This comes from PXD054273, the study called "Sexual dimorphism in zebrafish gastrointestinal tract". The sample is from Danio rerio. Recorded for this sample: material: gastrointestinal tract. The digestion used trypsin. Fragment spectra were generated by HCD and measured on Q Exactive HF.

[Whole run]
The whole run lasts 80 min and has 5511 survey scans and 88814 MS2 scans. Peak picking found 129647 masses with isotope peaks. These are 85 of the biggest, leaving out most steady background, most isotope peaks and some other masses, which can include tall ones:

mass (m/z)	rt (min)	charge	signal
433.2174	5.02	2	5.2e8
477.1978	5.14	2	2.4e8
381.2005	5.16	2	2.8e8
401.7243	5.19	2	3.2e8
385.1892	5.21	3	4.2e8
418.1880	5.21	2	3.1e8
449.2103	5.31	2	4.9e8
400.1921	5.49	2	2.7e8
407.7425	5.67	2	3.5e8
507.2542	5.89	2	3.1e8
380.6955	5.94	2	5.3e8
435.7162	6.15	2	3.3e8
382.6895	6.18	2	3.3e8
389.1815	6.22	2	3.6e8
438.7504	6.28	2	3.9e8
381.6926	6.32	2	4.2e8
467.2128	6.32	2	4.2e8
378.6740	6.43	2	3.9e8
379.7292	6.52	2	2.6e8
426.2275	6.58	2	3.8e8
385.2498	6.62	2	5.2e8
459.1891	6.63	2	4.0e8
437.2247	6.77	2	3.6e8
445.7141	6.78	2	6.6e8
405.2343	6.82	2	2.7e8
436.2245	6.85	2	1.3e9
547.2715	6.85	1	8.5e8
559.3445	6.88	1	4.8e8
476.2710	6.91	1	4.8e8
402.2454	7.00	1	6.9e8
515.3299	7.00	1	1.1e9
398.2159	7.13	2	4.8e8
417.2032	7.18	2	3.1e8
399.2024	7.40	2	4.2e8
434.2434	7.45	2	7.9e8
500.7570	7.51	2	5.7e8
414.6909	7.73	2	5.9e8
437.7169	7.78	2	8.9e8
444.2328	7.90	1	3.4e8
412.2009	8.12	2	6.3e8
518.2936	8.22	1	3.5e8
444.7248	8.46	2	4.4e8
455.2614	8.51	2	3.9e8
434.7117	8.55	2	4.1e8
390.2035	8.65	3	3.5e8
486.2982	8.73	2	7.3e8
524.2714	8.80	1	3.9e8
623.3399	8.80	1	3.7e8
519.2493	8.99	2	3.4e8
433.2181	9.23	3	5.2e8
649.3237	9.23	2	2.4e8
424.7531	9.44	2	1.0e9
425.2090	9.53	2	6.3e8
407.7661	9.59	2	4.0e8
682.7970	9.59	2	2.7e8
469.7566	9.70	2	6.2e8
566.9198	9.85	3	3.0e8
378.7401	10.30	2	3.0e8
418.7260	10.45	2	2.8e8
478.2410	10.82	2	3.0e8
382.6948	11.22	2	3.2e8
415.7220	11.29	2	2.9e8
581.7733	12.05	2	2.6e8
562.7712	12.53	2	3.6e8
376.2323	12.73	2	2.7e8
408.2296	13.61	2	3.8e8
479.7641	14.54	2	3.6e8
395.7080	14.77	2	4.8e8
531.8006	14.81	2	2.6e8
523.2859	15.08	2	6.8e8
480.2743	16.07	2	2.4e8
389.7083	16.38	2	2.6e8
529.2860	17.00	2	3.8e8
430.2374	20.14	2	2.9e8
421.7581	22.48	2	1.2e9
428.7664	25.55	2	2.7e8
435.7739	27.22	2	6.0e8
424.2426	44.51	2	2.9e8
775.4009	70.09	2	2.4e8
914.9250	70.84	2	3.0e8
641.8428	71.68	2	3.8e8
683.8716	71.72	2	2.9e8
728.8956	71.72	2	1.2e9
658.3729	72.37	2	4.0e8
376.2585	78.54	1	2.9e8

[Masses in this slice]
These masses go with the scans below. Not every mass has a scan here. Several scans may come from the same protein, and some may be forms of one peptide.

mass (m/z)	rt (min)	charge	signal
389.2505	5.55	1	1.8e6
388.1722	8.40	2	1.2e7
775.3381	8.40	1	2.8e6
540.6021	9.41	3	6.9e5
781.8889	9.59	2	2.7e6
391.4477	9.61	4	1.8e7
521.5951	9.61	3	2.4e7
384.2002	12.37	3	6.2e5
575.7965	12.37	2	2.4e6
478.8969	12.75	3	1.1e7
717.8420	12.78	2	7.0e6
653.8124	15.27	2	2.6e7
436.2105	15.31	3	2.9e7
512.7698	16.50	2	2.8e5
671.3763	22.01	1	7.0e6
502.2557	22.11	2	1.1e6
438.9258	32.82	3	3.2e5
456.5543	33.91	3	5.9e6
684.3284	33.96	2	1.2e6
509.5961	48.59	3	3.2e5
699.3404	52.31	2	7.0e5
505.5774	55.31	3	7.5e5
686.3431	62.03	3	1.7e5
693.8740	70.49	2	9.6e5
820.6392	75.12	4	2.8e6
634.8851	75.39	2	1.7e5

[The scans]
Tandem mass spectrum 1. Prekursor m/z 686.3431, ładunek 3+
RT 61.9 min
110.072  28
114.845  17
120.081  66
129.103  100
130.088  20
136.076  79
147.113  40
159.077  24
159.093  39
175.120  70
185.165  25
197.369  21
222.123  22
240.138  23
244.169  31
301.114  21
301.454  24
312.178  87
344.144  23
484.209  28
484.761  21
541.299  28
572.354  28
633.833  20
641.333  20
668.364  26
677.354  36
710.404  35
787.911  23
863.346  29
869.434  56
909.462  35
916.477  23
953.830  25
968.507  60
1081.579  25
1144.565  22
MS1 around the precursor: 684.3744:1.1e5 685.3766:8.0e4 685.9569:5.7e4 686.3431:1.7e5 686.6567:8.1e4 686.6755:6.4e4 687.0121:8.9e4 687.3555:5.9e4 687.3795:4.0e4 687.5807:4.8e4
ID: [Gln->pyro-Glu]-QKEDSYEIIVC[Carbamidomethyl]HANVIR
Assignment confidence: 99%
Annotation:
110.072  28 <H immonium>
114.845  17 <none>
120.081  66 <none>
129.103  100 <none>
130.088  20 <none>
136.076  79 <Y immonium>
147.113  40 <none>
159.077  24 <none>
159.093  39 <none>
175.120  70 <y(1)>
185.165  25 <none>
197.369  21 <none>
222.123  22 <b(2)-H2O>
240.138  23 <b(2)>
244.169  31 <none>
301.114  21 <none>
301.454  24 <none>
312.178  87 <none>
344.144  23 <none>
484.209  28 <b(4)>
484.761  21 <y(8)²⁺>
541.299  28 <y(9)²⁺>
572.354  28 <y(5)>
633.833  20 <none>
641.333  20 <none>
668.364  26 <none>
677.354  36 <none>
710.404  35 <none>
787.911  23 <none>
863.346  29 <b(7)>
869.434  56 <y(7)>
909.462  35 <y(15)²⁺>
916.477  23 <none>
953.830  25 <none>
968.507  60 <y(8)>
1081.579  25 <y(9)>
1144.565  22 <none>

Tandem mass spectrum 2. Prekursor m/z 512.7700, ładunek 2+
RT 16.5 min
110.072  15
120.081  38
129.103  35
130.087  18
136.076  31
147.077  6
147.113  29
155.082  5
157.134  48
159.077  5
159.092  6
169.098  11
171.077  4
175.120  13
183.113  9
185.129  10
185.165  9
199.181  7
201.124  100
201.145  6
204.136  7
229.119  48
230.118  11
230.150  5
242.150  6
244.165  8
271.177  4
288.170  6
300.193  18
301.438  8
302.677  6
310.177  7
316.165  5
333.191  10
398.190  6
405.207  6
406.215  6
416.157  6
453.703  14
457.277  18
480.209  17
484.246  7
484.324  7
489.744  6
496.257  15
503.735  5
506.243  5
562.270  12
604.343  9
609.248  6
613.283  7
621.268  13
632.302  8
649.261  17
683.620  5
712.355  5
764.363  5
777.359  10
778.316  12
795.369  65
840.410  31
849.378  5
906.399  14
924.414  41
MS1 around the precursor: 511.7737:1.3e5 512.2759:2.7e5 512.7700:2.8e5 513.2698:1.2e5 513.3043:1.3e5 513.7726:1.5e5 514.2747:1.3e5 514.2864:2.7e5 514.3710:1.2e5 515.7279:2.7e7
ID: AIGAVESSYK
Assignment confidence: 99%
Annotation:
110.072  15 <none>
120.081  38 <none>
129.103  35 <y(1)-H2O>
130.087  18 <y(1)-NH3>
136.076  31 <Y immonium>
147.077  6 <none>
147.113  29 <y(1)>
155.082  5 <none>
157.134  48 <a(2)>
159.077  5 <none>
159.092  6 <none>
169.098  11 <none>
171.077  4 <none>
175.120  13 <none>
183.113  9 <none>
185.129  10 <b(2)>
185.165  9 <none>
199.181  7 <none>
201.124  100 <none>
201.145  6 <none>
204.136  7 <none>
229.119  48 <none>
230.118  11 <none>
230.150  5 <none>
242.150  6 <b(3)>
244.165  8 <none>
271.177  4 <none>
288.170  6 <none>
300.193  18 <none>
301.438  8 <none>
302.677  6 <none>
310.177  7 <y(2)>
316.165  5 <none>
333.191  10 <none>
398.190  6 <none>
405.207  6 <none>
406.215  6 <none>
416.157  6 <none>
453.703  14 <none>
457.277  18 <none>
480.209  17 <none>
484.246  7 <y(4)>
484.324  7 <none>
489.744  6 <none>
496.257  15 <none>
503.735  5 <none>
506.243  5 <none>
562.270  12 <none>
604.343  9 <none>
609.248  6 <none>
613.283  7 <y(5)>
621.268  13 <none>
632.302  8 <none>
649.261  17 <none>
683.620  5 <none>
712.355  5 <y(6)>
764.363  5 <none>
777.359  10 <none>
778.316  12 <none>
795.369  65 <none>
840.410  31 <y(8)>
849.378  5 <none>
906.399  14 <none>
924.414  41 <none>

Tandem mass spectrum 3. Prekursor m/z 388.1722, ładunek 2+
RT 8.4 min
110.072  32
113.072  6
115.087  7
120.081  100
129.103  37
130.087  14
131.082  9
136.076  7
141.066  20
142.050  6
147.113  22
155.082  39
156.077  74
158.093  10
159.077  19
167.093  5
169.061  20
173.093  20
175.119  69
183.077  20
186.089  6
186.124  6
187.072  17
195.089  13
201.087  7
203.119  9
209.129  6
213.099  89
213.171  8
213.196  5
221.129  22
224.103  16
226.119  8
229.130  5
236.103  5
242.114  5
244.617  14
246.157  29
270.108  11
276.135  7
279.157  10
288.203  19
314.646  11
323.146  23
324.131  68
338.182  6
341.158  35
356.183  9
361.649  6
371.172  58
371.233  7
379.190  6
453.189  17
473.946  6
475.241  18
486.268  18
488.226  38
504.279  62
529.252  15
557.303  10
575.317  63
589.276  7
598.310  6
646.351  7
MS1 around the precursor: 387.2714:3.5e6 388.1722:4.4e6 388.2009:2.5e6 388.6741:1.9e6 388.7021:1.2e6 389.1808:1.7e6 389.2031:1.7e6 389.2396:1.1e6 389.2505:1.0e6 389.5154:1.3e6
ID: EGTFQGH
Assignment confidence: 98%
Annotation:
110.072  32 <H immonium>
113.072  6 <none>
115.087  7 <none>
120.081  100 <F immonium>
129.103  37 <none>
130.087  14 <none>
131.082  9 <none>
136.076  7 <none>
141.066  20 <none>
142.050  6 <none>
147.113  22 <none>
155.082  39 <none>
156.077  74 <y(1)>
158.093  10 <internal QG-CO>
159.077  19 <a(2)>
167.093  5 <none>
169.061  20 <b(2)-H2O>
173.093  20 <none>
175.119  69 <none>
183.077  20 <none>
186.089  6 <internal QG>
186.124  6 <none>
187.072  17 <b(2)>
195.089  13 <y(2)-H2O>
201.087  7 <none>
203.119  9 <none>
209.129  6 <none>
213.099  89 <y(2)>
213.171  8 <none>
213.196  5 <none>
221.129  22 <none>
224.103  16 <none>
226.119  8 <none>
229.130  5 <none>
236.103  5 <y(4)-NH3²⁺>
242.114  5 <none>
244.617  14 <y(4)²⁺>
246.157  29 <none>
270.108  11 <b(3)-H2O>
276.135  7 <internal FQ>
279.157  10 <none>
288.203  19 <none>
314.646  11 <y(6)-H2O²⁺>
323.146  23 <y(3)-H2O>
324.131  68 <y(3)-NH3>
338.182  6 <none>
341.158  35 <y(3)>
356.183  9 <none>
361.649  6 <none>
371.172  58 <none>
371.233  7 <none>
379.190  6 <none>
453.189  17 <none>
473.946  6 <none>
475.241  18 <none>
486.268  18 <none>
488.226  38 <y(4)>
504.279  62 <none>
529.252  15 <none>
557.303  10 <none>
575.317  63 <none>
589.276  7 <y(5)>
598.310  6 <none>
646.351  7 <none>

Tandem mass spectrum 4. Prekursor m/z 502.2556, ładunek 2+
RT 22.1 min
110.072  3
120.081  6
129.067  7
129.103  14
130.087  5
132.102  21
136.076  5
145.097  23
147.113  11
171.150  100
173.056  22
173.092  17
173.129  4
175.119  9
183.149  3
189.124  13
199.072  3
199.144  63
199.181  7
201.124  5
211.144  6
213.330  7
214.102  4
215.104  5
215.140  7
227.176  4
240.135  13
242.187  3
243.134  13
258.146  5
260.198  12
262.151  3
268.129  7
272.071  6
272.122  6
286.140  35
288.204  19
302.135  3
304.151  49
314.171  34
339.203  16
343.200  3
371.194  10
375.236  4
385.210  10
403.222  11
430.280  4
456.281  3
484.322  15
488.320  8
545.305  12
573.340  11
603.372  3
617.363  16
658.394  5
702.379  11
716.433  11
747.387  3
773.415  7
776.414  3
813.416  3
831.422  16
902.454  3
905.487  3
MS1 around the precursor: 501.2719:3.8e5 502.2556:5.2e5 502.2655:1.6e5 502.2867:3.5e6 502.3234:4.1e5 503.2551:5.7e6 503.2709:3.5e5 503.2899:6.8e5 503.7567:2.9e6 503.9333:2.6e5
ID: TAEEGLDLR
Assignment confidence: 90%
Annotation:
110.072  3 <none>
120.081  6 <none>
129.067  7 <none>
129.103  14 <none>
130.087  5 <none>
132.102  21 <none>
136.076  5 <none>
145.097  23 <a(2)>
147.113  11 <none>
171.150  100 <none>
173.056  22 <none>
173.092  17 <b(2)>
173.129  4 <none>
175.119  9 <y(1)>
183.149  3 <none>
189.124  13 <none>
199.072  3 <none>
199.144  63 <none>
199.181  7 <none>
201.124  5 <none>
211.144  6 <none>
213.330  7 <none>
214.102  4 <none>
215.104  5 <none>
215.140  7 <none>
227.176  4 <none>
240.135  13 <none>
242.187  3 <none>
243.134  13 <none>
258.146  5 <none>
260.198  12 <none>
262.151  3 <none>
268.129  7 <none>
272.071  6 <none>
272.122  6 <none>
286.140  35 <none>
288.204  19 <y(2)>
302.135  3 <b(3)>
304.151  49 <none>
314.171  34 <none>
339.203  16 <none>
343.200  3 <none>
371.194  10 <none>
375.236  4 <none>
385.210  10 <none>
403.222  11 <none>
430.280  4 <none>
456.281  3 <none>
484.322  15 <none>
488.320  8 <none>
545.305  12 <none>
573.340  11 <y(5)>
603.372  3 <none>
617.363  16 <none>
658.394  5 <none>
702.379  11 <y(6)>
716.433  11 <none>
747.387  3 <none>
773.415  7 <none>
776.414  3 <none>
813.416  3 <y(7)-H2O>
831.422  16 <y(7)>
902.454  3 <y(8)>
905.487  3 <none>
Another precursor seems to contribute: AGTDIDAAIR [z=2] - b(2) 129.067, y(4) 430.280, y(5) 545.305, y(6) 658.394, y(7) 773.415

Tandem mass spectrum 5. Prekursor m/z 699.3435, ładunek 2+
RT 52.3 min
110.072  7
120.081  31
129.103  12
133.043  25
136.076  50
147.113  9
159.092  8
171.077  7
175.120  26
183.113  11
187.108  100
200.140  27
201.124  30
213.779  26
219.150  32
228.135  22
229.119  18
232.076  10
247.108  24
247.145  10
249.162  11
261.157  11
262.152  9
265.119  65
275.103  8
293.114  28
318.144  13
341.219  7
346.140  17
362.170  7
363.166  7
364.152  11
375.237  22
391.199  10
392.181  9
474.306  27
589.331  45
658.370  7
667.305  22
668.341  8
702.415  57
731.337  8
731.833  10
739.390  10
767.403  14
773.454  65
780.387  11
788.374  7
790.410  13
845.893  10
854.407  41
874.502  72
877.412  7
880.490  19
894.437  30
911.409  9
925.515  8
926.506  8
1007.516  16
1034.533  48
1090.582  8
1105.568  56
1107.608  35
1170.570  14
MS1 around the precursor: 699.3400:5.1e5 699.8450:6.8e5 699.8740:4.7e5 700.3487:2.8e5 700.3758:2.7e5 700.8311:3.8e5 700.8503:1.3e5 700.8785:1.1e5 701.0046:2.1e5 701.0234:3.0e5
ID: EYAC[Carbamidomethyl]TAIDVISR
Assignment confidence: 99%
Annotation:
110.072  7 <none>
120.081  31 <none>
129.103  12 <none>
133.043  25 <C(cam) immonium>
136.076  50 <Y immonium>
147.113  9 <none>
159.092  8 <none>
171.077  7 <none>
175.120  26 <y(1)>
183.113  11 <internal IS-H2O>
187.108  100 <none>
200.140  27 <none>
201.124  30 <internal IS>
213.779  26 <none>
219.150  32 <none>
228.135  22 <none>
229.119  18 <internal ID>
232.076  10 <internal AC[Carbamidomethyl]>
247.108  24 <none>
247.145  10 <none>
249.162  11 <none>
261.157  11 <none>
262.152  9 <y(2)>
265.119  65 <a(2)>
275.103  8 <b(2)-H2O>
293.114  28 <b(2)>
318.144  13 <none>
341.219  7 <none>
346.140  17 <b(3)-H2O>
362.170  7 <none>
363.166  7 <none>
364.152  11 <b(3)>
375.237  22 <y(3)>
391.199  10 <none>
392.181  9 <none>
474.306  27 <y(4)>
589.331  45 <y(5)>
658.370  7 <none>
667.305  22 <none>
668.341  8 <none>
702.415  57 <y(6)>
731.337  8 <none>
731.833  10 <none>
739.390  10 <none>
767.403  14 <none>
773.454  65 <y(7)>
780.387  11 <none>
788.374  7 <none>
790.410  13 <none>
845.893  10 <none>
854.407  41 <none>
874.502  72 <y(8)>
877.412  7 <none>
880.490  19 <none>
894.437  30 <none>
911.409  9 <none>
925.515  8 <none>
926.506  8 <none>
1007.516  16 <none>
1034.533  48 <y(9)>
1090.582  8 <none>
1105.568  56 <y(10)>
1107.608  35 <none>
1170.570  14 <none>

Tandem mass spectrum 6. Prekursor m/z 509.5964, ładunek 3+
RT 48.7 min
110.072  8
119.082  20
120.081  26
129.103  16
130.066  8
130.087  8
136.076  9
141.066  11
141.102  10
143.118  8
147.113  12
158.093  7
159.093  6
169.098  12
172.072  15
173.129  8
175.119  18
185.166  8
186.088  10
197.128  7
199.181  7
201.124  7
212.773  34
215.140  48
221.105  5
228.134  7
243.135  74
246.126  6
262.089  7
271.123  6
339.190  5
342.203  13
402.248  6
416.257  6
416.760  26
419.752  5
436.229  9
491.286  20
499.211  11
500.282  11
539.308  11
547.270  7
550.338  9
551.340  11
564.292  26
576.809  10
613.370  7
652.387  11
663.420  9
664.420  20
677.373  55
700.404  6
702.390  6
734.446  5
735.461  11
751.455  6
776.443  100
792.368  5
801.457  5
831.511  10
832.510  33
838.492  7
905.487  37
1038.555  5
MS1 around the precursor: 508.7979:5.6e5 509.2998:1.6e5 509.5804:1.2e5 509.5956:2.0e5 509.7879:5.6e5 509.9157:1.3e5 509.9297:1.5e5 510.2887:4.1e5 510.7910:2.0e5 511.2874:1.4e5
ID: TC[Carbamidomethyl]LNEASVLHNLR
Assignment confidence: 90%
Annotation:
110.072  8 <H immonium>
119.082  20 <none>
120.081  26 <none>
129.103  16 <none>
130.066  8 <none>
130.087  8 <none>
136.076  9 <none>
141.066  11 <none>
141.102  10 <none>
143.118  8 <none>
147.113  12 <none>
158.093  7 <y(1)-NH3>
159.093  6 <none>
169.098  12 <none>
172.072  15 <none>
173.129  8 <none>
175.119  18 <y(1)>
185.166  8 <none>
186.088  10 <none>
197.128  7 <none>
199.181  7 <none>
201.124  7 <none>
212.773  34 <none>
215.140  48 <none>
221.105  5 <none>
228.134  7 <none>
243.135  74 <none>
246.126  6 <none>
262.089  7 <b(2)>
271.123  6 <none>
339.190  5 <none>
342.203  13 <none>
402.248  6 <y(3)>
416.257  6 <none>
416.760  26 <none>
419.752  5 <y(7)²⁺>
436.229  9 <none>
491.286  20 <none>
499.211  11 <none>
500.282  11 <none>
539.308  11 <y(4)>
547.270  7 <none>
550.338  9 <none>
551.340  11 <none>
564.292  26 <none>
576.809  10 <y(10)²⁺>
613.370  7 <none>
652.387  11 <y(5)>
663.420  9 <none>
664.420  20 <none>
677.373  55 <none>
700.404  6 <none>
702.390  6 <none>
734.446  5 <none>
735.461  11 <none>
751.455  6 <y(6)>
776.443  100 <none>
792.368  5 <none>
801.457  5 <none>
831.511  10 <none>
832.510  33 <none>
838.492  7 <y(7)>
905.487  37 <none>
1038.555  5 <y(9)>

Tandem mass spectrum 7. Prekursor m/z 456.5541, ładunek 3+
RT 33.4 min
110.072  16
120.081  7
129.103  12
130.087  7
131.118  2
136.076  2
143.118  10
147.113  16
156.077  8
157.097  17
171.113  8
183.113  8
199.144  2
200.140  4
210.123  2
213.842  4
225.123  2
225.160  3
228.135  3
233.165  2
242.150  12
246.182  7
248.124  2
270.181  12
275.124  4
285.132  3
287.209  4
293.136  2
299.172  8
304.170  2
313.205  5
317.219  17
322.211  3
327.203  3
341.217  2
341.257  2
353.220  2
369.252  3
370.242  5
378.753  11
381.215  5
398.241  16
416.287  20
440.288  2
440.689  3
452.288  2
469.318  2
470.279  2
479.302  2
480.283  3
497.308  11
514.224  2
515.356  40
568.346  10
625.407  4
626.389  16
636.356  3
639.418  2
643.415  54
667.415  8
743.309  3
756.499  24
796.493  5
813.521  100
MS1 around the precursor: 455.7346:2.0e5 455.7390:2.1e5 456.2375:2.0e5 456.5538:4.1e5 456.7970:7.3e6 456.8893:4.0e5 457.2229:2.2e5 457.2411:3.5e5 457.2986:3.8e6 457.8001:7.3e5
ID: QVLFHFTSDHH
Assignment confidence: 75%
Annotation:
110.072  16 <H immonium>
120.081  7 <F immonium>
129.103  12 <none>
130.087  7 <none>
131.118  2 <none>
136.076  2 <none>
143.118  10 <none>
147.113  16 <none>
156.077  8 <y(1)>
157.097  17 <none>
171.113  8 <none>
183.113  8 <none>
199.144  2 <none>
200.140  4 <a(2)>
210.123  2 <b(2)-H2O>
213.842  4 <none>
225.123  2 <none>
225.160  3 <none>
228.135  3 <b(2)>
233.165  2 <none>
242.150  12 <none>
246.182  7 <none>
248.124  2 <none>
270.181  12 <none>
275.124  4 <y(2)-H2O>
285.132  3 <none>
287.209  4 <none>
293.136  2 <y(2)>
299.172  8 <none>
304.170  2 <b(5)-H2O²⁺>
313.205  5 <none>
317.219  17 <none>
322.211  3 <none>
327.203  3 <none>
341.217  2 <b(3)>
341.257  2 <none>
353.220  2 <none>
369.252  3 <none>
370.242  5 <none>
378.753  11 <none>
381.215  5 <none>
398.241  16 <none>
416.287  20 <none>
440.288  2 <none>
440.689  3 <y(7)²⁺>
452.288  2 <none>
469.318  2 <none>
470.279  2 <b(4)-H2O>
479.302  2 <none>
480.283  3 <none>
497.308  11 <none>
514.224  2 <y(8)²⁺>
515.356  40 <none>
568.346  10 <none>
625.407  4 <none>
626.389  16 <none>
636.356  3 <none>
639.418  2 <none>
643.415  54 <none>
667.415  8 <none>
743.309  3 <y(6)>
756.499  24 <none>
796.493  5 <none>
813.521  100 <none>

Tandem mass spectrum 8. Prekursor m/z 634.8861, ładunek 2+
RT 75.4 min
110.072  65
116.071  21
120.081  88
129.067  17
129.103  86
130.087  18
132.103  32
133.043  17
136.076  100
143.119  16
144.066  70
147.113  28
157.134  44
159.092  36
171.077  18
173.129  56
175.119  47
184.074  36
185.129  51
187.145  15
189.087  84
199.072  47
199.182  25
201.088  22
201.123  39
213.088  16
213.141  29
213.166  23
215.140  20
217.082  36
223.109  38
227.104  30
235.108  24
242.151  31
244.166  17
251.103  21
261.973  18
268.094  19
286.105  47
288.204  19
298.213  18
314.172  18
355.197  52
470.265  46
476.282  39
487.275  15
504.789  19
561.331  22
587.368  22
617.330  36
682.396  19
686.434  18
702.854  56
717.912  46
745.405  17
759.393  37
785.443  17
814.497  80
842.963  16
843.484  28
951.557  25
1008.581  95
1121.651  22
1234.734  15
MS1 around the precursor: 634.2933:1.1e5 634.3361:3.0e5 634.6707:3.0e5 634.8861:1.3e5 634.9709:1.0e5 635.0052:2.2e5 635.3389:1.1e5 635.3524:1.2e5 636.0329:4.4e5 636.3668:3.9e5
ID: ALLQLLFPEKP
Assignment confidence: 99%
Annotation:
110.072  65 <none>
116.071  21 <y(1)>
120.081  88 <F immonium>
129.067  17 <none>
129.103  86 <none>
130.087  18 <none>
132.103  32 <none>
133.043  17 <none>
136.076  100 <none>
143.119  16 <none>
144.066  70 <none>
147.113  28 <none>
157.134  44 <a(2)>
159.092  36 <none>
171.077  18 <none>
173.129  56 <none>
175.119  47 <none>
184.074  36 <none>
185.129  51 <b(2)>
187.145  15 <none>
189.087  84 <none>
199.072  47 <none>
199.182  25 <none>
201.088  22 <none>
201.123  39 <none>
213.088  16 <none>
213.141  29 <none>
213.166  23 <none>
215.140  20 <none>
217.082  36 <none>
223.109  38 <none>
227.104  30 <none>
235.108  24 <none>
242.151  31 <none>
244.166  17 <y(2)>
251.103  21 <none>
261.973  18 <none>
268.094  19 <none>
286.105  47 <none>
288.204  19 <none>
298.213  18 <b(3)>
314.172  18 <none>
355.197  52 <y(3)-H2O>
470.265  46 <y(4)>
476.282  39 <none>
487.275  15 <none>
504.789  19 <none>
561.331  22 <none>
587.368  22 <none>
617.330  36 <y(5)>
682.396  19 <none>
686.434  18 <none>
702.854  56 <none>
717.912  46 <none>
745.405  17 <none>
759.393  37 <none>
785.443  17 <none>
814.497  80 <none>
842.963  16 <none>
843.484  28 <none>
951.557  25 <none>
1008.581  95 <b(9)-NH3>
1121.651  22 <none>
1234.734  15 <none>

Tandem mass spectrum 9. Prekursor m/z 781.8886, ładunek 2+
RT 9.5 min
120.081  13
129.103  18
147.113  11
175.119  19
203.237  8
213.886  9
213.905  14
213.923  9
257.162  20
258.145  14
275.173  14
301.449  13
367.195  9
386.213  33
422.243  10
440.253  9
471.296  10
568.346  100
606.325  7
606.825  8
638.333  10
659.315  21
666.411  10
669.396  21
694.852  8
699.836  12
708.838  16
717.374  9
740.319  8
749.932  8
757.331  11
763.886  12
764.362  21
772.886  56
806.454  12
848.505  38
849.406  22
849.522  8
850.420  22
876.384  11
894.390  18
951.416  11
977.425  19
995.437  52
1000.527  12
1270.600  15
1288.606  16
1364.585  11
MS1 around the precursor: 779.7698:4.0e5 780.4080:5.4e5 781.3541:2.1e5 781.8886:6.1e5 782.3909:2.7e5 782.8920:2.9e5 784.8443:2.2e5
ID: EGTFQGHHTPPVQK
Assignment confidence: 99%
Annotation:
120.081  13 <F immonium>
129.103  18 <y(1)-H2O>
147.113  11 <y(1)>
175.119  19 <none>
203.237  8 <none>
213.886  9 <none>
213.905  14 <none>
213.923  9 <none>
257.162  20 <y(2)-H2O>
258.145  14 <y(2)-NH3>
275.173  14 <y(2)>
301.449  13 <none>
367.195  9 <none>
386.213  33 <none>
422.243  10 <internal PPVQ>
440.253  9 <none>
471.296  10 <y(4)>
568.346  100 <y(5)>
606.325  7 <none>
606.825  8 <none>
638.333  10 <y(11)²⁺>
659.315  21 <none>
666.411  10 <none>
669.396  21 <y(6)>
694.852  8 <none>
699.836  12 <b(13)-H2O²⁺>
708.838  16 <b(13)²⁺>
717.374  9 <y(13)²⁺>
740.319  8 <none>
749.932  8 <none>
757.331  11 <b(7)>
763.886  12 <none>
764.362  21 <none>
772.886  56 <precursor-H2O²⁺>
806.454  12 <y(7)>
848.505  38 <none>
849.406  22 <none>
849.522  8 <none>
850.420  22 <none>
876.384  11 <b(8)-H2O>
894.390  18 <b(8)>
951.416  11 <none>
977.425  19 <b(9)-H2O>
995.437  52 <b(9)>
1000.527  12 <y(9)>
1270.600  15 <b(12)-H2O>
1288.606  16 <b(12)>
1364.585  11 <none>

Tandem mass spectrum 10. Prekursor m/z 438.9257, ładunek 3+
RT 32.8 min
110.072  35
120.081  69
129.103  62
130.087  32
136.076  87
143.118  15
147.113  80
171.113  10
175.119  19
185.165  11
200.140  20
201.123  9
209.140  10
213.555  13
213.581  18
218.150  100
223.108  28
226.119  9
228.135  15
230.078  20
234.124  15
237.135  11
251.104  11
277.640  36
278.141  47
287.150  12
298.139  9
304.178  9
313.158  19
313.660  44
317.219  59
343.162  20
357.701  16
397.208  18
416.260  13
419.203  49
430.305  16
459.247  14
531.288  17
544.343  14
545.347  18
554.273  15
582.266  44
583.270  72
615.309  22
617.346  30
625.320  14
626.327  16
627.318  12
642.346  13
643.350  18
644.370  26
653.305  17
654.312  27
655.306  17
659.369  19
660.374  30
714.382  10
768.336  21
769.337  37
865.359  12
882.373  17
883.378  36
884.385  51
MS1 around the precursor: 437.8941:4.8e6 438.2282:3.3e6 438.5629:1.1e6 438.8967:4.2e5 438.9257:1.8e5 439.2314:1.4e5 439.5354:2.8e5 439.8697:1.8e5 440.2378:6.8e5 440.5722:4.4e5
ID: LAHHLVLDQLR
Assignment confidence: 90%
Annotation:
110.072  35 <H immonium>
120.081  69 <none>
129.103  62 <none>
130.087  32 <none>
136.076  87 <none>
143.118  15 <none>
147.113  80 <none>
171.113  10 <none>
175.119  19 <y(1)>
185.165  11 <none>
200.140  20 <none>
201.123  9 <none>
209.140  10 <none>
213.555  13 <none>
213.581  18 <none>
218.150  100 <none>
223.108  28 <none>
226.119  9 <none>
228.135  15 <none>
230.078  20 <none>
234.124  15 <none>
237.135  11 <none>
251.104  11 <none>
277.640  36 <none>
278.141  47 <none>
287.150  12 <none>
298.139  9 <none>
304.178  9 <b(3)-H2O>
313.158  19 <none>
313.660  44 <none>
317.219  59 <none>
343.162  20 <none>
357.701  16 <none>
397.208  18 <none>
416.260  13 <y(3)>
419.203  49 <none>
430.305  16 <none>
459.247  14 <b(4)>
531.288  17 <y(4)>
544.343  14 <none>
545.347  18 <none>
554.273  15 <none>
582.266  44 <none>
583.270  72 <none>
615.309  22 <none>
617.346  30 <none>
625.320  14 <none>
626.327  16 <none>
627.318  12 <none>
642.346  13 <none>
643.350  18 <none>
644.370  26 <y(5)>
653.305  17 <none>
654.312  27 <none>
655.306  17 <none>
659.369  19 <none>
660.374  30 <none>
714.382  10 <none>
768.336  21 <none>
769.337  37 <none>
865.359  12 <none>
882.373  17 <none>
883.378  36 <none>
884.385  51 <none>
Another precursor seems to contribute: FRDYADNLVAK [z=3] - y(1) 147.113, y(2) 218.150, y(3) 317.219, b(3) 419.203, y(4) 430.305, y(5) 544.343, b(4) 582.266, b(5) 653.305, y(6) 659.369, b(6) 768.336, b(7) 882.373

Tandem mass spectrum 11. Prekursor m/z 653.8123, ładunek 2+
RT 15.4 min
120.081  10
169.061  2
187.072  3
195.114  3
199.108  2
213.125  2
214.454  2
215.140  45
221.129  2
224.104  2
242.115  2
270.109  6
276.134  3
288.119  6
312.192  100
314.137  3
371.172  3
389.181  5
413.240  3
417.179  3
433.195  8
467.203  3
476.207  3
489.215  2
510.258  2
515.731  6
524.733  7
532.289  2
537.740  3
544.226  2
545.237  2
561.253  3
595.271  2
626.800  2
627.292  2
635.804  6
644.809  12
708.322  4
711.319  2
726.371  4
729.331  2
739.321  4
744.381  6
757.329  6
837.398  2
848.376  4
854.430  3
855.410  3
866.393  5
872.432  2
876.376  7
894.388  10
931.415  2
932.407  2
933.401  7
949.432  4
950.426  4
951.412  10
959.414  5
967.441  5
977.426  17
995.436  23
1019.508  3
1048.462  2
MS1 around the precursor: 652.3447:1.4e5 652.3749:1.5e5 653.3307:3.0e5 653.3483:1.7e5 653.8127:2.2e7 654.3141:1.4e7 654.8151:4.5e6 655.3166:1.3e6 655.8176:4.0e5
Against scan 9, the neutral mass is about 256.15 Da lighter. Recurring here: scan 9's b(7), b(8) and b(9). Shifted by that mass, divided by the ion's charge: scan 9's y(4) to 215.140 (y(2) here), y(5) to 312.192 (y(3) here), y(6) to 413.240 (y(4) here), y(9) to 744.381 (y(7) here), y(11)²⁺ to 510.258 (y(9)²⁺ here).
ID: EGTFQGHHTPPV
Assignment confidence: 99%
Annotation:
120.081  10 <F immonium>
169.061  2 <b(2)-H2O>
187.072  3 <b(2)>
195.114  3 <internal PP>
199.108  2 <internal TP>
213.125  2 <none>
214.454  2 <none>
215.140  45 <y(2)>
221.129  2 <none>
224.104  2 <none>
242.115  2 <none>
270.109  6 <b(3)-H2O>
276.134  3 <internal FQ>
288.119  6 <b(3)>
312.192  100 <y(3)>
314.137  3 <none>
371.172  3 <none>
389.181  5 <none>
413.240  3 <y(4)>
417.179  3 <b(4)-H2O>
433.195  8 <internal GHHT>
467.203  3 <none>
476.207  3 <none>
489.215  2 <b(9)-H2O²⁺>
510.258  2 <y(9)²⁺>
515.731  6 <none>
524.733  7 <none>
532.289  2 <y(5)-H2O>
537.740  3 <b(10)-H2O²⁺>
544.226  2 <none>
545.237  2 <b(5)-H2O>
561.253  3 <none>
595.271  2 <b(11)²⁺>
626.800  2 <none>
627.292  2 <none>
635.804  6 <none>
644.809  12 <precursor-H2O²⁺>
708.322  4 <none>
711.319  2 <none>
726.371  4 <y(7)-H2O>
729.331  2 <a(7)>
739.321  4 <b(7)-H2O>
744.381  6 <y(7)>
757.329  6 <b(7)>
837.398  2 <none>
848.376  4 <none>
854.430  3 <y(8)-H2O>
855.410  3 <y(8)-NH3>
866.393  5 <a(8)>
872.432  2 <y(8)>
876.376  7 <b(8)-H2O>
894.388  10 <b(8)>
931.415  2 <none>
932.407  2 <none>
933.401  7 <none>
949.432  4 <none>
950.426  4 <none>
951.412  10 <none>
959.414  5 <none>
967.441  5 <a(9)>
977.426  17 <b(9)-H2O>
995.436  23 <b(9)>
1019.508  3 <y(9)>
1048.462  2 <none>

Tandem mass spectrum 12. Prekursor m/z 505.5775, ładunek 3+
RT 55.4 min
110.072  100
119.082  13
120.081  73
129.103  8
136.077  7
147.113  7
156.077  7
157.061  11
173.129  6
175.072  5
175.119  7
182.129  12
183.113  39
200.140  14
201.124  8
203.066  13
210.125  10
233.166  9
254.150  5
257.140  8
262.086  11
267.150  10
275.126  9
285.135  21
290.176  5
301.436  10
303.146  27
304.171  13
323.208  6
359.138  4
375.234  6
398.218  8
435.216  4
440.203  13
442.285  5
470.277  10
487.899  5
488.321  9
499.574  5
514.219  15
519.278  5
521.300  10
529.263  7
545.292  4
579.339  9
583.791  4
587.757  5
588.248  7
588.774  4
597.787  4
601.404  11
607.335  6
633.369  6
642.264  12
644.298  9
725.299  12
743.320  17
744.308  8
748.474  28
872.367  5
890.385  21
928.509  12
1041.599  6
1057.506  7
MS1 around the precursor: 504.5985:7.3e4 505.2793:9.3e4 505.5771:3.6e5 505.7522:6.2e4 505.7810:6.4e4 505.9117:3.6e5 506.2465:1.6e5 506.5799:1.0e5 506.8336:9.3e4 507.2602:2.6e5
ID: QVLFHFTSDHHF
Assignment confidence: 99%
Annotation:
110.072  100 <H immonium>
119.082  13 <none>
120.081  73 <F immonium>
129.103  8 <none>
136.077  7 <none>
147.113  7 <none>
156.077  7 <none>
157.061  11 <none>
173.129  6 <none>
175.072  5 <internal SD-CO>
175.119  7 <none>
182.129  12 <none>
183.113  39 <none>
200.140  14 <a(2)>
201.124  8 <none>
203.066  13 <internal SD>
210.125  10 <b(2)-H2O>
233.166  9 <none>
254.150  5 <none>
257.140  8 <none>
262.086  11 <none>
267.150  10 <none>
275.126  9 <internal HH>
285.135  21 <y(2)-H2O>
290.176  5 <none>
301.436  10 <none>
303.146  27 <y(2)>
304.171  13 <b(5)-H2O²⁺>
323.208  6 <b(3)-H2O>
359.138  4 <none>
375.234  6 <none>
398.218  8 <internal LFH>
435.216  4 <none>
440.203  13 <y(3)>
442.285  5 <none>
470.277  10 <b(4)-H2O>
487.899  5 <none>
488.321  9 <none>
499.574  5 <precursor-H2O³⁺>
514.219  15 <y(8)²⁺>
519.278  5 <none>
521.300  10 <none>
529.263  7 <b(9)-H2O²⁺>
545.292  4 <none>
579.339  9 <none>
583.791  4 <none>
587.757  5 <y(9)²⁺>
588.248  7 <none>
588.774  4 <none>
597.787  4 <b(10)-H2O²⁺>
601.404  11 <none>
607.335  6 <b(5)-H2O>
633.369  6 <none>
642.264  12 <y(5)>
644.298  9 <y(10)²⁺>
725.299  12 <y(6)-H2O>
743.320  17 <y(6)>
744.308  8 <none>
748.474  28 <none>
872.367  5 <y(7)-H2O>
890.385  21 <y(7)>
928.509  12 <none>
1041.599  6 <none>
1057.506  7 <b(9)-H2O>

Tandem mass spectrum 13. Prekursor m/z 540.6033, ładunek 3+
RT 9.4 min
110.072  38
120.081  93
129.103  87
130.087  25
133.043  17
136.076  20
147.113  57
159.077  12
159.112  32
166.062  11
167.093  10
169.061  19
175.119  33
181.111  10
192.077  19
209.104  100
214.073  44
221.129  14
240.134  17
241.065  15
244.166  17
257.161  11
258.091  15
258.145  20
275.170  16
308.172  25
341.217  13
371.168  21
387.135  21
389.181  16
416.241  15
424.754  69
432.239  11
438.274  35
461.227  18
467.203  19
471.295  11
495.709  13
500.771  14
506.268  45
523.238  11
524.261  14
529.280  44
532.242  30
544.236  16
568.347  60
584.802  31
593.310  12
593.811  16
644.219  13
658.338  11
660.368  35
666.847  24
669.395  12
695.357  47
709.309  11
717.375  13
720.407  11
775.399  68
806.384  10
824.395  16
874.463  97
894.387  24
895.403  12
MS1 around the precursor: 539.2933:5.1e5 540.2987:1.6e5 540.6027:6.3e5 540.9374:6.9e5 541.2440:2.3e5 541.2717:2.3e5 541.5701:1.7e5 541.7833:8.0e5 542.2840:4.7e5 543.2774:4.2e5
Against scan 9, the neutral mass is about 57.03 Da heavier. Recurring here: scan 9's y(1), y(2), y(4), y(5) and y(6). Moved by the same mass, divided by the ion's charge: scan 9's y(11)²⁺ to 666.847.
ID: EGTFQGHH[Carbamidomethyl]TPPVQK
Assignment confidence: 55%
Lower-ranked matches: EGTFQGH[Carbamidomethyl]HTPPVQK (confidence 20%)
Same sequence; the site is what is uncertain.
Annotation for the leading candidate:
110.072  38 <H immonium>
120.081  93 <F immonium>
129.103  87 <y(1)-H2O>
130.087  25 <y(1)-NH3>
133.043  17 <none>
136.076  20 <none>
147.113  57 <y(1)>
159.077  12 <a(2)>
159.112  32 <none>
166.062  11 <none>
167.093  10 <none>
169.061  19 <b(2)-H2O>
175.119  33 <none>
181.111  10 <none>
192.077  19 <none>
209.104  100 <none>
214.073  44 <none>
221.129  14 <none>
240.134  17 <none>
241.065  15 <none>
244.166  17 <none>
257.161  11 <y(2)-H2O>
258.091  15 <none>
258.145  20 <y(2)-NH3>
275.170  16 <y(2)>
308.172  25 <none>
341.217  13 <none>
371.168  21 <none>
387.135  21 <none>
389.181  16 <none>
416.241  15 <none>
424.754  69 <none>
432.239  11 <y(7)²⁺>
438.274  35 <none>
461.227  18 <none>
467.203  19 <b(8)-H2O²⁺>
471.295  11 <y(4)>
495.709  13 <none>
500.771  14 <y(8)²⁺>
506.268  45 <none>
523.238  11 <none>
524.261  14 <none>
529.280  44 <y(9)²⁺>
532.242  30 <none>
544.236  16 <none>
568.347  60 <y(5)>
584.802  31 <y(10)-NH3²⁺>
593.310  12 <y(10)²⁺>
593.811  16 <y(10)²⁺ M+1>
644.219  13 <none>
658.338  11 <y(11)-NH3²⁺>
660.368  35 <none>
666.847  24 <y(11)²⁺>
669.395  12 <y(6)>
695.357  47 <none>
709.309  11 <none>
717.375  13 <y(12)²⁺>
720.407  11 <none>
775.399  68 <none>
806.384  10 <none>
824.395  16 <none>
874.463  97 <none>
894.387  24 <none>
895.403  12 <none>

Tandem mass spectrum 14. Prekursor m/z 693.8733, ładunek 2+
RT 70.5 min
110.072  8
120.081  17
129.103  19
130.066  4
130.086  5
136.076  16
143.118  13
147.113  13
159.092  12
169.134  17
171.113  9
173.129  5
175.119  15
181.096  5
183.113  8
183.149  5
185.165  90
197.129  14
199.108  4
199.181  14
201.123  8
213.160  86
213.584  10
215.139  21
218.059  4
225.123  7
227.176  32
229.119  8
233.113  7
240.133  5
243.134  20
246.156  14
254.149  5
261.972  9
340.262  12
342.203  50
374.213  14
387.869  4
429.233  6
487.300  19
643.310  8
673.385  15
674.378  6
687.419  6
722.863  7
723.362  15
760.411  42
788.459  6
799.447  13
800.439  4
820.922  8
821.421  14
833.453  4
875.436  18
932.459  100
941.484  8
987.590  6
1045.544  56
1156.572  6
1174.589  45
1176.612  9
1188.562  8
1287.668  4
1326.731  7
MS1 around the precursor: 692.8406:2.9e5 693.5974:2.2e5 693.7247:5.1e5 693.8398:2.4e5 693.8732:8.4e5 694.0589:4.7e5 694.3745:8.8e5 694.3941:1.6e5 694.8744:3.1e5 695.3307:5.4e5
ID: VLEIGDSWLQAR
Assignment confidence: 99%
Annotation:
110.072  8 <none>
120.081  17 <none>
129.103  19 <none>
130.066  4 <none>
130.086  5 <none>
136.076  16 <none>
143.118  13 <internal IG-CO>
147.113  13 <none>
159.092  12 <W immonium>
169.134  17 <none>
171.113  9 <internal IG>
173.129  5 <none>
175.119  15 <y(1)>
181.096  5 <none>
183.113  8 <none>
183.149  5 <none>
185.165  90 <a(2)>
197.129  14 <none>
199.108  4 <none>
199.181  14 <none>
201.123  8 <none>
213.160  86 <b(2)>
213.584  10 <none>
215.139  21 <internal LE-CO>
218.059  4 <none>
225.123  7 <internal LE-H2O>
227.176  32 <none>
229.119  8 <none>
233.113  7 <none>
240.133  5 <none>
243.134  20 <internal LE>
246.156  14 <y(2)>
254.149  5 <none>
261.972  9 <none>
340.262  12 <none>
342.203  50 <b(3)>
374.213  14 <y(3)>
387.869  4 <none>
429.233  6 <none>
487.300  19 <y(4)>
643.310  8 <none>
673.385  15 <y(5)>
674.378  6 <none>
687.419  6 <none>
722.863  7 <none>
723.362  15 <none>
760.411  42 <y(6)>
788.459  6 <none>
799.447  13 <none>
800.439  4 <none>
820.922  8 <none>
821.421  14 <none>
833.453  4 <none>
875.436  18 <y(7)>
932.459  100 <y(8)>
941.484  8 <none>
987.590  6 <none>
1045.544  56 <y(9)>
1156.572  6 <y(10)-H2O>
1174.589  45 <y(10)>
1176.612  9 <none>
1188.562  8 <none>
1287.668  4 <y(11)>
1326.731  7 <none>

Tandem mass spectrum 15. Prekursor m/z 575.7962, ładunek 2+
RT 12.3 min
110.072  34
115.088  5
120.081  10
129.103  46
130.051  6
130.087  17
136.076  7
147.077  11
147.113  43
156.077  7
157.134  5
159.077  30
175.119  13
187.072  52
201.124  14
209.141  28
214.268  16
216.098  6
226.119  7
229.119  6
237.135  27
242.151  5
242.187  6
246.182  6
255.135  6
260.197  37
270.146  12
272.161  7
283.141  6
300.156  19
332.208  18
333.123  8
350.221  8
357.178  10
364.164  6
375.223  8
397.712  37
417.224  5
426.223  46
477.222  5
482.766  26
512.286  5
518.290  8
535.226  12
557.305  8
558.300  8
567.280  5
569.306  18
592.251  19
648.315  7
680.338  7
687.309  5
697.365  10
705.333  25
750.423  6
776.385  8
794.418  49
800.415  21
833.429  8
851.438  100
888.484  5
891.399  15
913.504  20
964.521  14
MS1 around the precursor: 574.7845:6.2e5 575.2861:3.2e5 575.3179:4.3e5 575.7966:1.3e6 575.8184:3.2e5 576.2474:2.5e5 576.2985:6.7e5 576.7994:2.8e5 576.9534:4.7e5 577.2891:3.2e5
ID: DALGPQGHDIK
Assignment confidence: 99%
Annotation:
110.072  34 <H immonium>
115.088  5 <none>
120.081  10 <none>
129.103  46 <y(1)-H2O>
130.051  6 <none>
130.087  17 <y(1)-NH3>
136.076  7 <none>
147.077  11 <none>
147.113  43 <y(1)>
156.077  7 <none>
157.134  5 <none>
159.077  30 <a(2)>
175.119  13 <none>
187.072  52 <b(2)>
201.124  14 <internal DI-CO>
209.141  28 <none>
214.268  16 <none>
216.098  6 <none>
226.119  7 <internal PQ>
229.119  6 <internal DI>
237.135  27 <none>
242.151  5 <internal ALG>
242.187  6 <y(2)-H2O>
246.182  6 <none>
255.135  6 <none>
260.197  37 <y(2)>
270.146  12 <none>
272.161  7 <a(3)>
283.141  6 <internal GPQ>
300.156  19 <b(3)>
332.208  18 <none>
333.123  8 <none>
350.221  8 <none>
357.178  10 <b(4)>
364.164  6 <none>
375.223  8 <y(3)>
397.712  37 <y(7)²⁺>
417.224  5 <none>
426.223  46 <y(8)²⁺>
477.222  5 <none>
482.766  26 <y(9)²⁺>
512.286  5 <y(4)>
518.290  8 <none>
535.226  12 <internal PQGHD>
557.305  8 <none>
558.300  8 <none>
567.280  5 <precursor-NH3²⁺>
569.306  18 <y(5)>
592.251  19 <none>
648.315  7 <internal PQGHDI>
680.338  7 <y(6)-NH3>
687.309  5 <none>
697.365  10 <y(6)>
705.333  25 <none>
750.423  6 <none>
776.385  8 <none>
794.418  49 <y(7)>
800.415  21 <none>
833.429  8 <y(8)-H2O>
851.438  100 <y(8)>
888.484  5 <none>
891.399  15 <b(9)>
913.504  20 <none>
964.521  14 <y(9)>

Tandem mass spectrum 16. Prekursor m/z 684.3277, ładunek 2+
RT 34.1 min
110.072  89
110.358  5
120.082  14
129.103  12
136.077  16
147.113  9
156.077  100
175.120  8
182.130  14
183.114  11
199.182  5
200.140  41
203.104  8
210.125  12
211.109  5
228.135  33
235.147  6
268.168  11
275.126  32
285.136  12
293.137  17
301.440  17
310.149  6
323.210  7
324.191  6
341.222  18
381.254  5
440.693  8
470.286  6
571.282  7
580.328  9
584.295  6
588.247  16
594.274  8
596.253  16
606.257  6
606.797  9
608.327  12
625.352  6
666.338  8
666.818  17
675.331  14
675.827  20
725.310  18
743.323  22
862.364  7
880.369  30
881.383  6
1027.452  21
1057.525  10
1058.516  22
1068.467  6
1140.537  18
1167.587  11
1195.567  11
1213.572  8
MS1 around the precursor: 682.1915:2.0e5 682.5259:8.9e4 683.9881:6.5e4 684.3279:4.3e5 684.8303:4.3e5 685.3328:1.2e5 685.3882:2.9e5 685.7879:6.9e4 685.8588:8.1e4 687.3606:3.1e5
Against scan 12, this peptide measures about 147.07 Da lighter. Shifted by that mass, divided by the ion's charge: scan 12's y(2) to 156.077 (y(1) here), y(3) to 293.137 (y(2) here), y(6) to 596.253 (y(5) here), y(7) to 743.323 (y(6) here), y(8)²⁺ to 440.693 (y(7)²⁺ here).
ID: QVLFHFTSDHH
Assignment confidence: 99%
Annotation:
110.072  89 <H immonium>
110.358  5 <none>
120.082  14 <F immonium>
129.103  12 <none>
136.077  16 <none>
147.113  9 <none>
156.077  100 <y(1)>
175.120  8 <none>
182.130  14 <none>
183.114  11 <none>
199.182  5 <none>
200.140  41 <a(2)>
203.104  8 <none>
210.125  12 <b(2)-H2O>
211.109  5 <b(2)-NH3>
228.135  33 <b(2)>
235.147  6 <none>
268.168  11 <none>
275.126  32 <y(2)-H2O>
285.136  12 <internal FH>
293.137  17 <y(2)>
301.440  17 <none>
310.149  6 <none>
323.210  7 <b(3)-H2O>
324.191  6 <b(3)-NH3>
341.222  18 <b(3)>
381.254  5 <none>
440.693  8 <y(7)²⁺>
470.286  6 <b(4)-H2O>
571.282  7 <none>
580.328  9 <none>
584.295  6 <none>
588.247  16 <none>
594.274  8 <none>
596.253  16 <y(5)>
606.257  6 <none>
606.797  9 <b(10)²⁺>
608.327  12 <b(5)-NH3>
625.352  6 <b(5)>
666.338  8 <none>
666.818  17 <none>
675.331  14 <precursor-H2O²⁺>
675.827  20 <precursor-NH3²⁺>
725.310  18 <y(6)-H2O>
743.323  22 <y(6)>
862.364  7 <y(7)-H2O>
880.369  30 <y(7)>
881.383  6 <none>
1027.452  21 <y(8)>
1057.525  10 <b(9)-H2O>
1058.516  22 <b(9)-NH3>
1068.467  6 <none>
1140.537  18 <y(9)>
1167.587  11 <none>
1195.567  11 <b(10)-NH3>
1213.572  8 <none>

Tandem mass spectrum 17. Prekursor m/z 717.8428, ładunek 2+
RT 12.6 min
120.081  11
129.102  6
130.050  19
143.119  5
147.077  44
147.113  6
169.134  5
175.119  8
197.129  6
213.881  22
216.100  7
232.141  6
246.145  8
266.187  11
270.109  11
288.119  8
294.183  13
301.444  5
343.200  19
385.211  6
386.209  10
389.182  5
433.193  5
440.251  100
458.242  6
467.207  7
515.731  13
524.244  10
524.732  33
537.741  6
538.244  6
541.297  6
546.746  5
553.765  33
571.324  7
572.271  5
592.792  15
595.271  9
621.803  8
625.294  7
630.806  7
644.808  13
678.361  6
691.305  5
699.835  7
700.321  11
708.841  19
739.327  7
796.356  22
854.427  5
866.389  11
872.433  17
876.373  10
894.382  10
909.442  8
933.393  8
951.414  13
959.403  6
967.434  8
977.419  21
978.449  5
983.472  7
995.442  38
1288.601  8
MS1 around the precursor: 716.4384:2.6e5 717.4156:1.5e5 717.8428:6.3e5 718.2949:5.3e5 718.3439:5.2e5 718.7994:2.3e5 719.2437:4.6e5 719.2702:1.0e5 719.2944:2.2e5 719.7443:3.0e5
Against scan 11, this peptide measures about 128.06 Da heavier. The peaks in common include scan 11's b(3), b(8), b(9) and b(11)²⁺. Shifted by that mass: scan 11's y(2) to 343.200 (y(3) here), y(3) to 440.251 (y(4) here), y(4) to 541.297 (y(5) here), y(7) to 872.433 (y(8) here).
ID: EGTFQGHHTPPVQ
Assignment confidence: 99%
Annotation:
120.081  11 <F immonium>
129.102  6 <none>
130.050  19 <y(1)-NH3>
143.119  5 <none>
147.077  44 <y(1)>
147.113  6 <none>
169.134  5 <internal PV-CO>
175.119  8 <none>
197.129  6 <internal PV>
213.881  22 <none>
216.100  7 <none>
232.141  6 <none>
246.145  8 <y(2)>
266.187  11 <none>
270.109  11 <b(3)-H2O>
288.119  8 <b(3)>
294.183  13 <internal PPV>
301.444  5 <none>
343.200  19 <y(3)>
385.211  6 <none>
386.209  10 <none>
389.182  5 <none>
433.193  5 <internal GHHT>
440.251  100 <y(4)>
458.242  6 <none>
467.207  7 <none>
515.731  13 <none>
524.244  10 <none>
524.732  33 <none>
537.741  6 <b(10)-H2O²⁺>
538.244  6 <b(10)-H2O²⁺ M+1>
541.297  6 <y(5)>
546.746  5 <b(10)²⁺>
553.765  33 <none>
571.324  7 <none>
572.271  5 <none>
592.792  15 <none>
595.271  9 <b(11)²⁺>
621.803  8 <none>
625.294  7 <none>
630.806  7 <none>
644.808  13 <b(12)²⁺>
678.361  6 <y(6)>
691.305  5 <none>
699.835  7 <none>
700.321  11 <none>
708.841  19 <precursor-H2O²⁺>
739.327  7 <b(7)-H2O>
796.356  22 <none>
854.427  5 <y(8)-H2O>
866.389  11 <a(8)>
872.433  17 <y(8)>
876.373  10 <b(8)-H2O>
894.382  10 <b(8)>
909.442  8 <none>
933.393  8 <none>
951.414  13 <none>
959.403  6 <none>
967.434  8 <a(9)>
977.419  21 <b(9)-H2O>
978.449  5 <none>
983.472  7 <y(9)-NH3>
995.442  38 <b(9)>
1288.601  8 <b(12)>

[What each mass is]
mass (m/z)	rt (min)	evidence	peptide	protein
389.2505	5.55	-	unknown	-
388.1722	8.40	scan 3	EGTFQGH	mt-co3
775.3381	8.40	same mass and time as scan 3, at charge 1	EGTFQGH	mt-co3
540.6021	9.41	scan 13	EGTFQGHH[Carbamidomethyl]TPPVQK (uncertain)	mt-co3, if the peptide is right
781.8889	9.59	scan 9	EGTFQGHHTPPVQK	mt-co3
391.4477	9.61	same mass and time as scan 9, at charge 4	EGTFQGHHTPPVQK	mt-co3
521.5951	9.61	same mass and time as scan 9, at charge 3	EGTFQGHHTPPVQK	mt-co3
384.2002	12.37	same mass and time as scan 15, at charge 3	DALGPQGHDIK	pklr
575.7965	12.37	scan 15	DALGPQGHDIK	pklr
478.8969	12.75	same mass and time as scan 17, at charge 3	EGTFQGHHTPPVQ	mt-co3
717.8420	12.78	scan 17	EGTFQGHHTPPVQ	mt-co3
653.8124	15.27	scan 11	EGTFQGHHTPPV	mt-co3
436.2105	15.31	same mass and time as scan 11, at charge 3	EGTFQGHHTPPV	mt-co3
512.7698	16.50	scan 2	AIGAVESSYK	pklr
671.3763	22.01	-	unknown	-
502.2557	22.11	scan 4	TAEEGLDLR	gpd2
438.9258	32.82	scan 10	LAHHLVLDQLR	a variant or close relative of myh11a
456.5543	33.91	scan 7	QVLFHFTSDHH (uncertain)	mt-co3, if the peptide is right
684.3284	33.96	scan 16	QVLFHFTSDHH	mt-co3
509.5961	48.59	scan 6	TC[Carbamidomethyl]LNEASVLHNLR	myh11a
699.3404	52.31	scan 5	EYAC[Carbamidomethyl]TAIDVISR	gpd2
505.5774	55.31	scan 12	QVLFHFTSDHHF	mt-co3
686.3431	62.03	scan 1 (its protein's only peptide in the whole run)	[Gln->pyro-Glu]-QKEDSYEIIVC[Carbamidomethyl]HANVIR	pgam5 (rests on one peptide)
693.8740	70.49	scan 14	VLEIGDSWLQAR	pklr
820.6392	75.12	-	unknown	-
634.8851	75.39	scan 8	ALLQLLFPEKP	slc38a5b

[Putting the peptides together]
- Scans 2, 14 and 15: 3 peptides of Pyruvate kinase (pklr, Q7SXK3). These scans cover residues 191-202, 263-273 and 420-429 of its 538 residues.
- Scans 3, 9, 11, 12, 16 and 17: 6 peptides of Cytochrome c oxidase subunit 3 (mt-co3, Q9MIY4). These scans cover residues 64-77 and 222-233 of its 261 residues. Scans 7 and 13 may belong here too.
- Scans 4 and 5: 2 peptides of Glycerol-3-phosphate dehydrogenase, mitochondrial (gpd2, F1Q555). These scans cover residues 542-553 and 706-714 of its 726 residues.
- Scans 6 and 10: 2 peptides of Myosin-11a isoform X1 (myh11a, A0A8M9QFE6) or of its close relatives.